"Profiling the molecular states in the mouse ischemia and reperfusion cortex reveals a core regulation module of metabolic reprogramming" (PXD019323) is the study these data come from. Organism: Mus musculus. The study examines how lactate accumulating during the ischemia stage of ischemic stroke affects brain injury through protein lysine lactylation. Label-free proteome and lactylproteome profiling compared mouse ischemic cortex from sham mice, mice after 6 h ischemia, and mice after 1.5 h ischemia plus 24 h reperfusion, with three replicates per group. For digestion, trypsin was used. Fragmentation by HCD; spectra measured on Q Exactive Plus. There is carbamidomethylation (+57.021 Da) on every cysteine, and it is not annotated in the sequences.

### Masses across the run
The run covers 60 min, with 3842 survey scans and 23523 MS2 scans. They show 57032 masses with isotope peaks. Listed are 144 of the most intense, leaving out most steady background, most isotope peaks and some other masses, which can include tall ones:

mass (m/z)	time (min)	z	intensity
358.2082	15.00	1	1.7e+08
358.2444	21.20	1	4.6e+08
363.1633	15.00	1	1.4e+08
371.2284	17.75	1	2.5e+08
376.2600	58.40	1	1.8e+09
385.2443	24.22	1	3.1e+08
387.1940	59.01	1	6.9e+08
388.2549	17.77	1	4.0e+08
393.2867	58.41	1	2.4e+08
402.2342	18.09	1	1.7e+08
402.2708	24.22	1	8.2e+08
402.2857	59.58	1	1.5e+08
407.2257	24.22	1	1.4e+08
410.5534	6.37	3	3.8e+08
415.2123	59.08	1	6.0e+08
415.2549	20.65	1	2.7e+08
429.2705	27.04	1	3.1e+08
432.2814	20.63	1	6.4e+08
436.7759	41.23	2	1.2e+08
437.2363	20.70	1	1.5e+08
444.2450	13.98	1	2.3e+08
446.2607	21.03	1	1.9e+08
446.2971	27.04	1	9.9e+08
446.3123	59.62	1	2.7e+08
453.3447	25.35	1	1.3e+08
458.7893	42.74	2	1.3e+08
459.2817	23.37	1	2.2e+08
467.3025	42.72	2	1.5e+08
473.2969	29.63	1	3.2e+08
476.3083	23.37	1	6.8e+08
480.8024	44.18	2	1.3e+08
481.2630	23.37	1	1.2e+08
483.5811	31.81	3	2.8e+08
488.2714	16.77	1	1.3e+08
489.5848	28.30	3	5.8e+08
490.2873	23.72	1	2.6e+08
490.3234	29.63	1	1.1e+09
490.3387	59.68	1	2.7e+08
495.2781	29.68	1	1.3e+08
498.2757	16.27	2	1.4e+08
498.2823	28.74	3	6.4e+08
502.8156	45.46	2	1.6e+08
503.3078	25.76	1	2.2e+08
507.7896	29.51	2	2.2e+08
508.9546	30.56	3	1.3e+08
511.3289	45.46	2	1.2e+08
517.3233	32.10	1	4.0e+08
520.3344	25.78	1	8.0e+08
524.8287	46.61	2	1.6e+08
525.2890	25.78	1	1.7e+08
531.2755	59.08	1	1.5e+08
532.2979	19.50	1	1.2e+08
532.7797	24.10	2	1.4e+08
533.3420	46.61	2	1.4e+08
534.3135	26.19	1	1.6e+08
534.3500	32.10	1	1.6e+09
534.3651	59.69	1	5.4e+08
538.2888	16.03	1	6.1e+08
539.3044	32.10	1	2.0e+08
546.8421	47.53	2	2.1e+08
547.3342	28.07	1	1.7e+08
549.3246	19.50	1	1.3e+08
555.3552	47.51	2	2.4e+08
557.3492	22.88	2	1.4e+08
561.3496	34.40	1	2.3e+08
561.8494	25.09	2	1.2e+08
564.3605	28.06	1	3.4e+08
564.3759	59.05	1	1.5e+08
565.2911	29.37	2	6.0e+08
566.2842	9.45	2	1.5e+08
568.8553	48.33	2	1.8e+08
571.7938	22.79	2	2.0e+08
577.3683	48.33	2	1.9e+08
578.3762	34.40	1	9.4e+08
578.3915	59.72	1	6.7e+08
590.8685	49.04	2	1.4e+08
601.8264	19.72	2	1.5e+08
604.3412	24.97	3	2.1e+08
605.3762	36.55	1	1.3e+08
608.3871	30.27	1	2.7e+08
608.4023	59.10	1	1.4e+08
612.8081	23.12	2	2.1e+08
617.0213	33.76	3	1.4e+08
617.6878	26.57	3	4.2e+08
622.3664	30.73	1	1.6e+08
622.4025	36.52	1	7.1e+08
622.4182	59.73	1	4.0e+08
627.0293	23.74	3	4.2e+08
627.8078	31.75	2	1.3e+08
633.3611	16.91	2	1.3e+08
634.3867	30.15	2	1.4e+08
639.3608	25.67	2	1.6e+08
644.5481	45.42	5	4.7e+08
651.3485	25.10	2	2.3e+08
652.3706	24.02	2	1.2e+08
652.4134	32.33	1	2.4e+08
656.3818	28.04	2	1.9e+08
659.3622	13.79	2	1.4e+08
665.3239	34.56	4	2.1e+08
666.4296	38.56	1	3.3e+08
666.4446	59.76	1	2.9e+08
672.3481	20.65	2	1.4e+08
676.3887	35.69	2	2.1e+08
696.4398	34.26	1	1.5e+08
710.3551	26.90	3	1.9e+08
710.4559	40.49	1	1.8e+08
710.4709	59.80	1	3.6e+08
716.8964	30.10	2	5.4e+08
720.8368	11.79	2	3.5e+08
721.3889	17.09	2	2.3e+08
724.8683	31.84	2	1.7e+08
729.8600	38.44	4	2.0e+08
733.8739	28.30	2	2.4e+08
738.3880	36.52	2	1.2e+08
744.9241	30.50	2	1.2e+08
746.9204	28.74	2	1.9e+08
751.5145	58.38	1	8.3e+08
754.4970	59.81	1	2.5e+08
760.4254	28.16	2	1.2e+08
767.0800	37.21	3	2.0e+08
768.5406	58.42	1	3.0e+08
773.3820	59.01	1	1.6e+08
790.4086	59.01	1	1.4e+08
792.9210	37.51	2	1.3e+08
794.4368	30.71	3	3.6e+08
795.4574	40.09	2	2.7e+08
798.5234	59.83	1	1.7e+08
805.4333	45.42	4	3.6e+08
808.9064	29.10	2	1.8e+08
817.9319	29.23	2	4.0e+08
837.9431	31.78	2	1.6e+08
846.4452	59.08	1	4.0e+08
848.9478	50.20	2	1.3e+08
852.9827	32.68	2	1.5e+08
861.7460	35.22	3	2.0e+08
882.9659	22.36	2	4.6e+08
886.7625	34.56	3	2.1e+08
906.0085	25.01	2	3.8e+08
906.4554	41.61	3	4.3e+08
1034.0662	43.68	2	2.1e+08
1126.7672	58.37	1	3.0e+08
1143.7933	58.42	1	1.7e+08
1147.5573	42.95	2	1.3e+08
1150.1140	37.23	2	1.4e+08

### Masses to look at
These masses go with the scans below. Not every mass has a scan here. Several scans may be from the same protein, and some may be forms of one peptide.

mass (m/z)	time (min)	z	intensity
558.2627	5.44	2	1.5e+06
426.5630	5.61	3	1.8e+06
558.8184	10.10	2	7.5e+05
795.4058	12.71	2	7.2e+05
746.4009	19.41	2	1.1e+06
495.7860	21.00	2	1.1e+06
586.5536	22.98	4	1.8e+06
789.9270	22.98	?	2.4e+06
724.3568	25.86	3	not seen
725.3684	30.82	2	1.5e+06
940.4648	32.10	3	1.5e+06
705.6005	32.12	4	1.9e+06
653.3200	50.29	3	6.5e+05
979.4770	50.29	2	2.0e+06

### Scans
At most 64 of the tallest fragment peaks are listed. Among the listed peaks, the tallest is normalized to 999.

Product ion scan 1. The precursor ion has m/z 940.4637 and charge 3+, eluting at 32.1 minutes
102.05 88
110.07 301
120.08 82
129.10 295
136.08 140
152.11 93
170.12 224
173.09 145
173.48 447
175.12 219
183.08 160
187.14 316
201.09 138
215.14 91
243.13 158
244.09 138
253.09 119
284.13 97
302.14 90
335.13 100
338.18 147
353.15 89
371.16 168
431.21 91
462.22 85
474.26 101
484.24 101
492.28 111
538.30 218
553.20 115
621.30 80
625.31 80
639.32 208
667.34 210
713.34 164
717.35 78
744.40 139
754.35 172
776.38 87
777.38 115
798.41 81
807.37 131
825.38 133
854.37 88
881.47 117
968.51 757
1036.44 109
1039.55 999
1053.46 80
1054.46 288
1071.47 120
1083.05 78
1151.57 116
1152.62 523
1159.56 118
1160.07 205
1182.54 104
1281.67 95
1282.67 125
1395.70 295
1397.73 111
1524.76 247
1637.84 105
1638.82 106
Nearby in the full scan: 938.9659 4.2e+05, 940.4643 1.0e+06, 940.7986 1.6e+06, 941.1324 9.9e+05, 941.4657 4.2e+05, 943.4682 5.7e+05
Peak assignments: a1 (102.05); H immonium (110.07); Y immonium (136.08); a2 (173.09); y1 (175.12); b2-H2O (183.08); b2 (201.09); int LE-CO (215.14); int LE (243.13); int EN (244.09); int HD (253.09); b3-H2O (284.13); b3 (302.14); y2 (338.18); b4-H2O (371.16); int SK(hib)E (431.21); b5-H2O (484.24); y4 (538.30); b6-H2O (621.30); b6 (639.32); y5 (667.34); b7 (754.35); b8-H2O (807.37); b8 (825.38); y6 (881.47); y7 (968.51); b10-H2O (1036.44); y8 (1039.55); b10 (1054.46); y9 (1152.62); y19++ (1159.56); y19++ M+1 (1160.07); b11 (1182.54); y10 (1281.67); y10 M+1 (1282.67); y11 (1395.70); y12 (1524.76); y13 (1637.84)
ID: EATSLHDANDKLENELASK(hib)ESLYR
Reliability: 0.90
Source protein: Liprin-alpha-3 (Ppfia3, P60469)

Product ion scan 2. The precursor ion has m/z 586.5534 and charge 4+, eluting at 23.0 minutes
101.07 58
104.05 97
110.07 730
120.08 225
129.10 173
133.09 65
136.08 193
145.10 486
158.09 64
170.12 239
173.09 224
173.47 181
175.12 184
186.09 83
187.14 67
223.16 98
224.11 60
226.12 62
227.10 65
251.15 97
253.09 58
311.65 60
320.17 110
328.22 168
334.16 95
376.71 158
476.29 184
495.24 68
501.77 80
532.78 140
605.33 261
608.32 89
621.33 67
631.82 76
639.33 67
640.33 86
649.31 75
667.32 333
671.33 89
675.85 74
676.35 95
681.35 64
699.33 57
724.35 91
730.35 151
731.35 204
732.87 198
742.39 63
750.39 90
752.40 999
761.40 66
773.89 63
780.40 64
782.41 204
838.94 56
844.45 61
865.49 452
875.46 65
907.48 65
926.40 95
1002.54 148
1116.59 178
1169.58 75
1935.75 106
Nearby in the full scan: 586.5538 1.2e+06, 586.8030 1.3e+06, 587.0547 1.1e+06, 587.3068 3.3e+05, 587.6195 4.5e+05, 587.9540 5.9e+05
Peak assignments: H immonium (110.07); F immonium (120.08); Y immonium (136.08); a2 (145.10); y1-NH3 (158.09); b2 (173.09); y1 (175.12); int AN (186.09); int HL-CO (223.16); int HL (251.15); int DH (253.09); b6++ (334.16); y3 (476.29); int NKDH (495.24); y7++ (501.77); b10++ (532.78); y4 (605.33); y9-NH3++ (631.82); a6 (639.33); y9++ (640.33); b6-H2O (649.31); b6 (667.32); b12++ (671.33); y10++ (675.85); y10++ M+1 (676.35); y11-NH3++ (724.35); b13-NH3++ (731.35); y11++ (732.87); y5 (752.40); y12-NH3++ (773.89); b7 (780.40); y12++ (782.41); y13++ (838.94); y6 (865.49); y14++ (907.48); y7 (1002.54); y8 (1116.59)
ID: TANKDHLVNAYNHLFESK(hib)R
Reliability: 0.85
Other candidates: other, 0.15
Source protein: Peptidyl-prolyl cis-trans isomerase FKBP3 (Fkbp3, Q62446)

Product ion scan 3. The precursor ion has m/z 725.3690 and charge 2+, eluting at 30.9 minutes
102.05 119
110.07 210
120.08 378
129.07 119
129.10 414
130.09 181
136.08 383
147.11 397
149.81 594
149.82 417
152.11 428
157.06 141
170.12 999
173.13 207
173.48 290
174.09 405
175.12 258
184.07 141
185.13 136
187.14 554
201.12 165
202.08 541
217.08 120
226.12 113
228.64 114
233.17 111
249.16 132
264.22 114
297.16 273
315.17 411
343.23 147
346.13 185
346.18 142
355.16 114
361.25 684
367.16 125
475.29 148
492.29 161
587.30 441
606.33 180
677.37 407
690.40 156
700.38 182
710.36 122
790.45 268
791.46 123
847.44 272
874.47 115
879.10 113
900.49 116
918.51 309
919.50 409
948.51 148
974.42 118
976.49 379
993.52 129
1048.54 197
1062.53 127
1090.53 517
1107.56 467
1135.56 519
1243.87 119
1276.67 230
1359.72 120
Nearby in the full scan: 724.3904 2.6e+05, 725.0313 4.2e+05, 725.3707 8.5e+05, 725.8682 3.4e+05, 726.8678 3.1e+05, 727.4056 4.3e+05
Peak assignments: E immonium (102.05); y1-H2O (129.10); y1-NH3 (130.09); y1 (147.11); a2 (174.09); b2-H2O (184.07); b2 (202.08); b3-H2O (297.16); b3 (315.17); y2-H2O (343.23); int SEE (346.13); y2 (361.25); y3 (492.29); y4 (606.33); y5 (677.37); y6 (790.45); y7 (919.50); y8 (1048.54); y9 (1135.56)
ID: NSLSEEIANMK(hib)K
Reliability: 0.90
Source protein: Liprin-alpha-3 (Ppfia3, P60469)

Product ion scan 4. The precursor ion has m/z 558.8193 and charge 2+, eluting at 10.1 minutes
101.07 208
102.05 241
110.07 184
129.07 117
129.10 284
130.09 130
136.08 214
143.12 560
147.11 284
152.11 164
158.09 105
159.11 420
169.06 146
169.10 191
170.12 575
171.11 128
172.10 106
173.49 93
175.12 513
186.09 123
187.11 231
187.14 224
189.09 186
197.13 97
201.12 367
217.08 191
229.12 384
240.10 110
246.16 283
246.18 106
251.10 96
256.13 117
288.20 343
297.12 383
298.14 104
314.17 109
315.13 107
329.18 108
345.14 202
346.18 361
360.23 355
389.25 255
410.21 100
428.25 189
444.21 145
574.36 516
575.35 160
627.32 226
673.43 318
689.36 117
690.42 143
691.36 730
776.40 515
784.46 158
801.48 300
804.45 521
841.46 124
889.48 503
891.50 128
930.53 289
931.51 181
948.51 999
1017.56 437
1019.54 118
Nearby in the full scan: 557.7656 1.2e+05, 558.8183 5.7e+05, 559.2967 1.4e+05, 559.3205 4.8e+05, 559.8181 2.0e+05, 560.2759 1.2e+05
Peak assignments: Q immonium (101.07); E immonium (102.05); y1-H2O (129.10); y1-NH3 (130.09); y1 (147.11); a2 (159.11); b2-H2O (169.10); b2 (187.11); y2 (246.18); b3-H2O (298.14); int SEQ (345.14); y3 (360.23); int VK(hib)N (428.25); b4 (444.21); y4 (574.36); y5 (673.43); y6-NH3 (784.46); y6 (801.48); y7 (930.53); y8 (1017.56)
ID: VSEQVK(hib)NVK
Reliability: 0.90
Source protein: Peptidyl-prolyl cis-trans isomerase FKBP3 (Fkbp3, Q62446)

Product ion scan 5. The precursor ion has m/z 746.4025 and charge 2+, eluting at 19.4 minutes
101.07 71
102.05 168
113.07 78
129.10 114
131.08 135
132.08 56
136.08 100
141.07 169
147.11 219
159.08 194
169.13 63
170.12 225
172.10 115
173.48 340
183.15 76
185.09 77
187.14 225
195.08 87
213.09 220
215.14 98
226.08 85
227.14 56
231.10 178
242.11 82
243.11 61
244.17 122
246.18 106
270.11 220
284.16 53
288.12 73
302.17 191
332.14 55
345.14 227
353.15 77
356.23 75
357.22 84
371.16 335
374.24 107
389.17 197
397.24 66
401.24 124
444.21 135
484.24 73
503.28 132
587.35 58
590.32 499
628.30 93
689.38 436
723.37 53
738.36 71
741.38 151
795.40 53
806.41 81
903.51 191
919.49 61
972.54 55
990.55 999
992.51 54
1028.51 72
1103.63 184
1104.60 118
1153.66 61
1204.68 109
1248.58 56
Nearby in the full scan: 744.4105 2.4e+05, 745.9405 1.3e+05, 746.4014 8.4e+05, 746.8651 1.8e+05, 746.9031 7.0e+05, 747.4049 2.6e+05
Peak assignments: Q immonium (101.07); E immonium (102.05); y1-H2O (129.10); a2 (131.08); b2-H2O (141.07); y1 (147.11); b2 (159.08); int TI-CO (187.14); int TE-H2O (213.09); int TI (215.14); int TE (231.10); y2 (246.18); b3-H2O (270.11); int SK(hib)-H2O (284.16); b3 (288.12); int SK(hib) (302.17); int SEQ (345.14); y3-H2O (356.23); y3-NH3 (357.22); b4-H2O (371.16); y3 (374.24); b4 (389.17); int SK(hib)V (401.24); int VSEQ (444.21); b5-H2O (484.24); y4 (503.28); y5 (590.32); y6 (689.38); y7 (903.51); y8-H2O (972.54); y8 (990.55); y9 (1103.63); y10 (1204.68)
ID: GTETISK(hib)VSEQVK
Reliability: 0.90
Source protein: Peptidyl-prolyl cis-trans isomerase FKBP3 (Fkbp3, Q62446)

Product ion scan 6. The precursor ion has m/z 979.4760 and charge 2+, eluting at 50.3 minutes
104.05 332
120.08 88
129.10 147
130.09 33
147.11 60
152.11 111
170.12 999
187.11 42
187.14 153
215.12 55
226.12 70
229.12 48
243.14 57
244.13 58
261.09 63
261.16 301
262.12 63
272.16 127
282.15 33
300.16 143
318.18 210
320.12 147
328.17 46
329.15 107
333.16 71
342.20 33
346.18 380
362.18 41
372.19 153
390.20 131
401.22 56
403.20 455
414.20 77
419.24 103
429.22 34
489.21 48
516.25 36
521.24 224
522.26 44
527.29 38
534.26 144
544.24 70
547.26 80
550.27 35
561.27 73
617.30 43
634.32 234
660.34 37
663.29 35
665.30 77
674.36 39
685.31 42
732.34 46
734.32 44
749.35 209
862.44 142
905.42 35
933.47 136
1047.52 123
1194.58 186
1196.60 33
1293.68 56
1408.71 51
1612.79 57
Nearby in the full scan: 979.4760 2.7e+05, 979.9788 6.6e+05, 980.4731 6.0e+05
Peak assignments: M immonium (104.05); F immonium (120.08); y1-H2O (129.10); y1-NH3 (130.09); y1 (147.11); int LD (229.12); y2-NH3 (244.13); int ME (261.09); y2 (261.16); int FN (262.12); int K(hib)G (272.16); int ALD (300.16); a2 (318.18); int GFD (320.12); b2-H2O (328.17); b2-NH3 (329.15); int FNA (333.16); int LDL (342.20); b2 (346.18); int FDV (362.18); y3-H2O (372.19); y3 (390.20); b3 (403.20); int NALD (414.20); int DLME (489.21); y4 (521.24); int K(hib)GFD (534.26); b4 (550.27); y5-NH3 (617.30); y5 (634.32); b5 (665.30); y6 (749.35); y7 (862.44); y8 (933.47); y9 (1047.52); y10 (1194.58)
ID: MK(hib)GFDVFNALDLMENK
Reliability: 0.90
Source protein: Glycylpeptide N-tetradecanoyltransferase 1 (Nmt1, O70310)

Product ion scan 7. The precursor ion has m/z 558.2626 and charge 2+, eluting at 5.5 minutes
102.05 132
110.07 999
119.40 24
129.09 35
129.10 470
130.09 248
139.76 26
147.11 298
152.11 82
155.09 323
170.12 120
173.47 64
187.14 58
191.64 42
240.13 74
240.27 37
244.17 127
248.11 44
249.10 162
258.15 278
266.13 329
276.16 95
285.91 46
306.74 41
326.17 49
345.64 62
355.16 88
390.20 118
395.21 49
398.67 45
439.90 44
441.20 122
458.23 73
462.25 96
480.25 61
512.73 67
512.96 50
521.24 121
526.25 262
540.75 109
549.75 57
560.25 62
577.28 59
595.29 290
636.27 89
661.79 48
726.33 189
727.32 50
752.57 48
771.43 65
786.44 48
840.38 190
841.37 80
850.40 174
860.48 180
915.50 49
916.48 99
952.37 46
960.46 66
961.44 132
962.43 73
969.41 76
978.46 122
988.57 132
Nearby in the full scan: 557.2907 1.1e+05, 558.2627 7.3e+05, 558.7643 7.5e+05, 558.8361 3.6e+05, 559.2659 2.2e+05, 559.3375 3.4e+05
Peak assignments: E immonium (102.05); H immonium (110.07); y1-H2O (129.10); y1-NH3 (130.09); y1 (147.11); b2-H2O (248.11); b2-NH3 (249.10); y2-H2O (258.15); b2 (266.13); y2 (276.16); y3 (390.20); b3-H2O (462.25); b3 (480.25); y4 (521.24); precursor-NH3++ (549.75); b4-H2O (577.28); b4 (595.29); y5 (636.27); b5 (726.33); b6 (840.38); y6 (850.40); y7-H2O (960.46); y7-NH3 (961.44); b7 (969.41); y7 (978.46)
ID: HQK(hib)DMNEK
Reliability: 0.90
Source protein: Golgi apparatus protein 1 (Glg1, Q61543)

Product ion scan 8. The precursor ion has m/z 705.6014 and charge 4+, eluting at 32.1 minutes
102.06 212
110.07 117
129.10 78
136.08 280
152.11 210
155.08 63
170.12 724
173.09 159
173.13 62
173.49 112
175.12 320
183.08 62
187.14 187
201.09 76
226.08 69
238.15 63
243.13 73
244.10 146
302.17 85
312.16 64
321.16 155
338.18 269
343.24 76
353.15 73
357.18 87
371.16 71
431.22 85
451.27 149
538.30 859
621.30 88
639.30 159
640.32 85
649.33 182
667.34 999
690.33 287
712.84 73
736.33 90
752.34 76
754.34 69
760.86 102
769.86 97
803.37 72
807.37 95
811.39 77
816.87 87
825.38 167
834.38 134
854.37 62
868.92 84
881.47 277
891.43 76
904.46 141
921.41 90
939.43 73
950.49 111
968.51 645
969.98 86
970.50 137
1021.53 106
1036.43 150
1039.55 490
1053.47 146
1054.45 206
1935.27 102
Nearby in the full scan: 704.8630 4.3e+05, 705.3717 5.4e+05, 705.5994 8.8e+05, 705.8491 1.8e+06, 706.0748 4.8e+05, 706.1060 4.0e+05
The same neutral mass as scan 1, at another charge and at about the same time. The peaks in common include scan 1's b10, y1, y2, y4, y5, y6, y7 and y8.
Peak assignments: a1 (102.06); H immonium (110.07); Y immonium (136.08); a2 (173.09); y1 (175.12); b2-H2O (183.08); b2 (201.09); int EN-H2O (226.08); int LE (243.13); int EN (244.10); int SK(hib) (302.17); y2-NH3 (321.16); y2 (338.18); int LEN (357.18); b4-H2O (371.16); int SK(hib)E (431.22); y3 (451.27); y4 (538.30); b6-H2O (621.30); b6 (639.30); y5-H2O (649.33); y5 (667.34); b13++ (712.84); b7-H2O (736.33); b7 (754.34); b14-H2O++ (760.86); b14++ (769.86); b8-H2O (807.37); b8 (825.38); b15++ (834.38); y6 (881.47); b9-H2O (921.41); b9 (939.43); y7-H2O (950.49); y7 (968.51); y8-H2O (1021.53); b10-H2O (1036.43); y8 (1039.55); b10 (1054.45)
ID: EATSLHDANDKLENELASK(hib)ESLYR
Reliability: 0.90
Source protein: Liprin-alpha-3 (Ppfia3, P60469)

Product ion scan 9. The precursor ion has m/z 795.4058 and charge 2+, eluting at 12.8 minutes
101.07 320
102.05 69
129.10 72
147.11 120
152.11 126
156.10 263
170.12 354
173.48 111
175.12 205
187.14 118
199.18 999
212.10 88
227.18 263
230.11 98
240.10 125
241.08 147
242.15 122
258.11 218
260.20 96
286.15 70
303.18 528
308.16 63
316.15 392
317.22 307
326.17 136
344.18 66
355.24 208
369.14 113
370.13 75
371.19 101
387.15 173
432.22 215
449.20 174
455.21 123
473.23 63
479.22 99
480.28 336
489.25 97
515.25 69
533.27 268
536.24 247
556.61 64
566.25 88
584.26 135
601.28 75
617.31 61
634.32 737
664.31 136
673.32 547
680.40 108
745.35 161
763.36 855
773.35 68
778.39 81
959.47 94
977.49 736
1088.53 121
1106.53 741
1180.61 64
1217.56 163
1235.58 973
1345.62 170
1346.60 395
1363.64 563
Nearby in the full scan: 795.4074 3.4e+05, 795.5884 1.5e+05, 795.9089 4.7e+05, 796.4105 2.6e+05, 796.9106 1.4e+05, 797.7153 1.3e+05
Peak assignments: Q immonium (101.07); E immonium (102.05); y1 (175.12); a2 (199.18); b2 (227.18); int QE-CO (230.11); int QE-H2O (240.10); int IQ (242.15); int QE (258.11); y2-NH3 (286.15); y2 (303.18); int EK(hib)-H2O (326.17); int EK(hib) (344.18); b3 (355.24); int QEE-H2O (369.14); int IQE (371.19); int QEE (387.15); y3 (432.22); int EEK(hib)-H2O (455.21); int EEK(hib) (473.23); y7++ (489.25); y4-H2O (515.25); y4 (533.27); int QEEK(hib) (601.28); y5 (634.32); y10-H2O++ (673.32); y6-H2O (745.35); y6 (763.36); y7-H2O (959.47); y7 (977.49); y8-H2O (1088.53); y8 (1106.53); y9-H2O (1217.56); y9 (1235.58); y10-H2O (1345.62); y10-NH3 (1346.60); y10 (1363.64)
ID: LIQEEK(hib)ETTEQR
Reliability: 0.90
Source protein: Liprin-alpha-3 (Ppfia3, P60469)

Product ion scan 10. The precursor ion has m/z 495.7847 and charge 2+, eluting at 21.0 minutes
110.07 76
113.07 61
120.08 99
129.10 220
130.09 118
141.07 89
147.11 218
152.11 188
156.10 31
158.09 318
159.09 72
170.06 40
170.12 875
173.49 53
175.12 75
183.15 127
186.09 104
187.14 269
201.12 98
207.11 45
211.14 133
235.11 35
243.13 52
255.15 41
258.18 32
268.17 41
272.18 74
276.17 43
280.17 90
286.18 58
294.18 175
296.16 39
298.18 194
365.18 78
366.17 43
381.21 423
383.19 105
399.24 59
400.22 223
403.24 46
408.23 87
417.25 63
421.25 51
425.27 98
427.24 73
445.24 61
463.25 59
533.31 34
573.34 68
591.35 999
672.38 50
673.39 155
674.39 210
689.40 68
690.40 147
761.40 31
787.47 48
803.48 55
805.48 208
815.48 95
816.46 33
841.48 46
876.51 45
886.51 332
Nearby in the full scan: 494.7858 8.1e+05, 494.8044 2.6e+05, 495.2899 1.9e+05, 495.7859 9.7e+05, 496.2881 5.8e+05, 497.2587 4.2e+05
Peak assignments: F immonium (120.08); y1-H2O (129.10); y1-NH3 (130.09); y1 (147.11); a2 (158.09); b2 (186.09); y2-H2O (276.17); int PLS-H2O (280.17); y2 (294.18); int PLS (298.18); y3 (381.21); b3-NH3 (383.19); b3 (400.22); y6++ (403.24); int K(hib)PL (425.27); int PLSF (445.24); y5-H2O (573.34); y5 (591.35); y6-H2O (787.47); y6 (805.48)
ID: NAK(hib)PLSFK
Reliability: 0.90
Source protein: Peptidyl-prolyl cis-trans isomerase FKBP3 (Fkbp3, Q62446)

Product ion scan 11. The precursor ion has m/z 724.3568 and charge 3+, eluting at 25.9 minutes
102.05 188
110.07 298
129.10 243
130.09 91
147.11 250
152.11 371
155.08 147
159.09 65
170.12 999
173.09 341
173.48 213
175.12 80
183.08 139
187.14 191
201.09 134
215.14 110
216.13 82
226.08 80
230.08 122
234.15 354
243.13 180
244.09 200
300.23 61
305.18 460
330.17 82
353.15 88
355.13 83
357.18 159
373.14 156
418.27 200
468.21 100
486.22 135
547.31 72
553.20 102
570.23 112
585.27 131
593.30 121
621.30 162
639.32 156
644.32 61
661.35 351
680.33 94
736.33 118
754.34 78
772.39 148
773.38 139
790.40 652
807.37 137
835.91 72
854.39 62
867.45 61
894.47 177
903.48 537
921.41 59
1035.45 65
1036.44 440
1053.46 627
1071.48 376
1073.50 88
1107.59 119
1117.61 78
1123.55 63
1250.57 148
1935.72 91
Compared with scan 1, this peptide measures about 648.32 Da lighter. Recurring here: scan 1's b2, b6 and b7.
Peak assignments: a1 (102.05); H immonium (110.07); y1-H2O (129.10); y1-NH3 (130.09); y1 (147.11); a2 (173.09); b2-H2O (183.08); b2 (201.09); int LE-CO (215.14); y2-H2O (216.13); int EN-H2O (226.08); int ND (230.08); y2 (234.15); int LE (243.13); int EN (244.09); y3 (305.18); int DK(hib) (330.17); int ENE-H2O (355.13); int LEN (357.18); int ENE (373.14); y4 (418.27); int LENE (486.22); y5 (547.31); b6-H2O (621.30); b6 (639.32); y6-NH3 (644.32); y6 (661.35); b7-H2O (736.33); b7 (754.34); y7-H2O (772.39); y7 (790.40); b8-H2O (807.37); y8 (903.48); b9-H2O (921.41); b10-H2O (1036.44); y9 (1117.61); b11-H2O (1250.57)
ID: EATSLHDANDK(hib)LENELASK
Reliability: 0.90
Source protein: Liprin-alpha-3 (Ppfia3, P60469)

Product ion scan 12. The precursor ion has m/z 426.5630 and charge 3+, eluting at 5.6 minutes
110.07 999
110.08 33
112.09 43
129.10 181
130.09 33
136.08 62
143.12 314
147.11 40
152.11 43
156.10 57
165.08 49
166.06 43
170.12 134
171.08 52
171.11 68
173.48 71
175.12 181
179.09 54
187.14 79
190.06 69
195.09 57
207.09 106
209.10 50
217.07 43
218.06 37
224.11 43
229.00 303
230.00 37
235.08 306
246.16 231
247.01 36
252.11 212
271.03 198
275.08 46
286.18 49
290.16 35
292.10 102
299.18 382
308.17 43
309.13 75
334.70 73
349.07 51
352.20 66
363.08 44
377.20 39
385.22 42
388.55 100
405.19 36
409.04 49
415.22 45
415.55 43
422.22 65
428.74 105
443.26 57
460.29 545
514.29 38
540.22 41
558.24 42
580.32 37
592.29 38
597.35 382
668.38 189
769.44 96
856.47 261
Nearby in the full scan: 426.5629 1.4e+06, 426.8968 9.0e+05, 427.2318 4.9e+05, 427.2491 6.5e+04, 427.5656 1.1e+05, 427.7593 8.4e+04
Peak assignments: H immonium (110.07); R-NH3 immonium (112.09); int GI-CO (143.12); int GI (171.11); y1 (175.12); int HG (195.09); int AH (209.10); a2 (224.11); b2-NH3 (235.08); y2 (246.16); b2 (252.11); int K(hib)A (286.18); b3-NH3 (292.10); y4++ (299.18); int HGI (308.17); b3 (309.13); y5++ (334.70); int HK(hib) (352.20); y6++ (385.22); y10+++ (388.55); b4-NH3 (405.19); b4 (422.22); y7++ (428.74); y3-NH3 (443.26); y3 (460.29); y4-NH3 (580.32); b6-H2O (592.29); y4 (597.35); y5 (668.38); y6 (769.44); y7 (856.47)
ID: NHGISTAHK(hib)AR
Reliability: 0.90
Source protein: Low molecular weight phosphotyrosine protein phosphatase (Acp1, Q561M1)

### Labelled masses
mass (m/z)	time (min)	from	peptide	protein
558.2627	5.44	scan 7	HQK(hib)DMNEK	Glg1
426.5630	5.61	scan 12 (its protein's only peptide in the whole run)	NHGISTAHK(hib)AR	Acp1 (rests on one peptide)
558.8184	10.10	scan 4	VSEQVK(hib)NVK	Fkbp3
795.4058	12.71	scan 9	LIQEEK(hib)ETTEQR	Ppfia3
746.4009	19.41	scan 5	GTETISK(hib)VSEQVK	Fkbp3
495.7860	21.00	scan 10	NAK(hib)PLSFK	Fkbp3
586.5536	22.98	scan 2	TANKDHLVNAYNHLFESK(hib)R	Fkbp3
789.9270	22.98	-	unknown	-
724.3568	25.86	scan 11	EATSLHDANDK(hib)LENELASK	Ppfia3
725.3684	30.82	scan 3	NSLSEEIANMK(hib)K	Ppfia3
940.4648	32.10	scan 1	EATSLHDANDKLENELASK(hib)ESLYR	Ppfia3
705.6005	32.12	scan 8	EATSLHDANDKLENELASK(hib)ESLYR	Ppfia3
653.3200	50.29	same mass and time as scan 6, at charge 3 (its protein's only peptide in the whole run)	MK(hib)GFDVFNALDLMENK	Nmt1 (rests on one peptide)
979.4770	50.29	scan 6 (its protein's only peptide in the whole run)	MK(hib)GFDVFNALDLMENK	Nmt1 (rests on one peptide)

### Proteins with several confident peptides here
- Scans 1, 3, 8, 9 and 11: 4 peptides of Liprin-alpha-3 (Ppfia3, P60469). These scans cover residues 318-341, 460-471 and 619-630 of its 1194 residues.
- Scans 2, 4, 5 and 10: 4 peptides of Peptidyl-prolyl cis-trans isomerase FKBP3 (Fkbp3, Q62446). These scans cover residues 53-71, 74-89 and 158-165 of its 224 residues.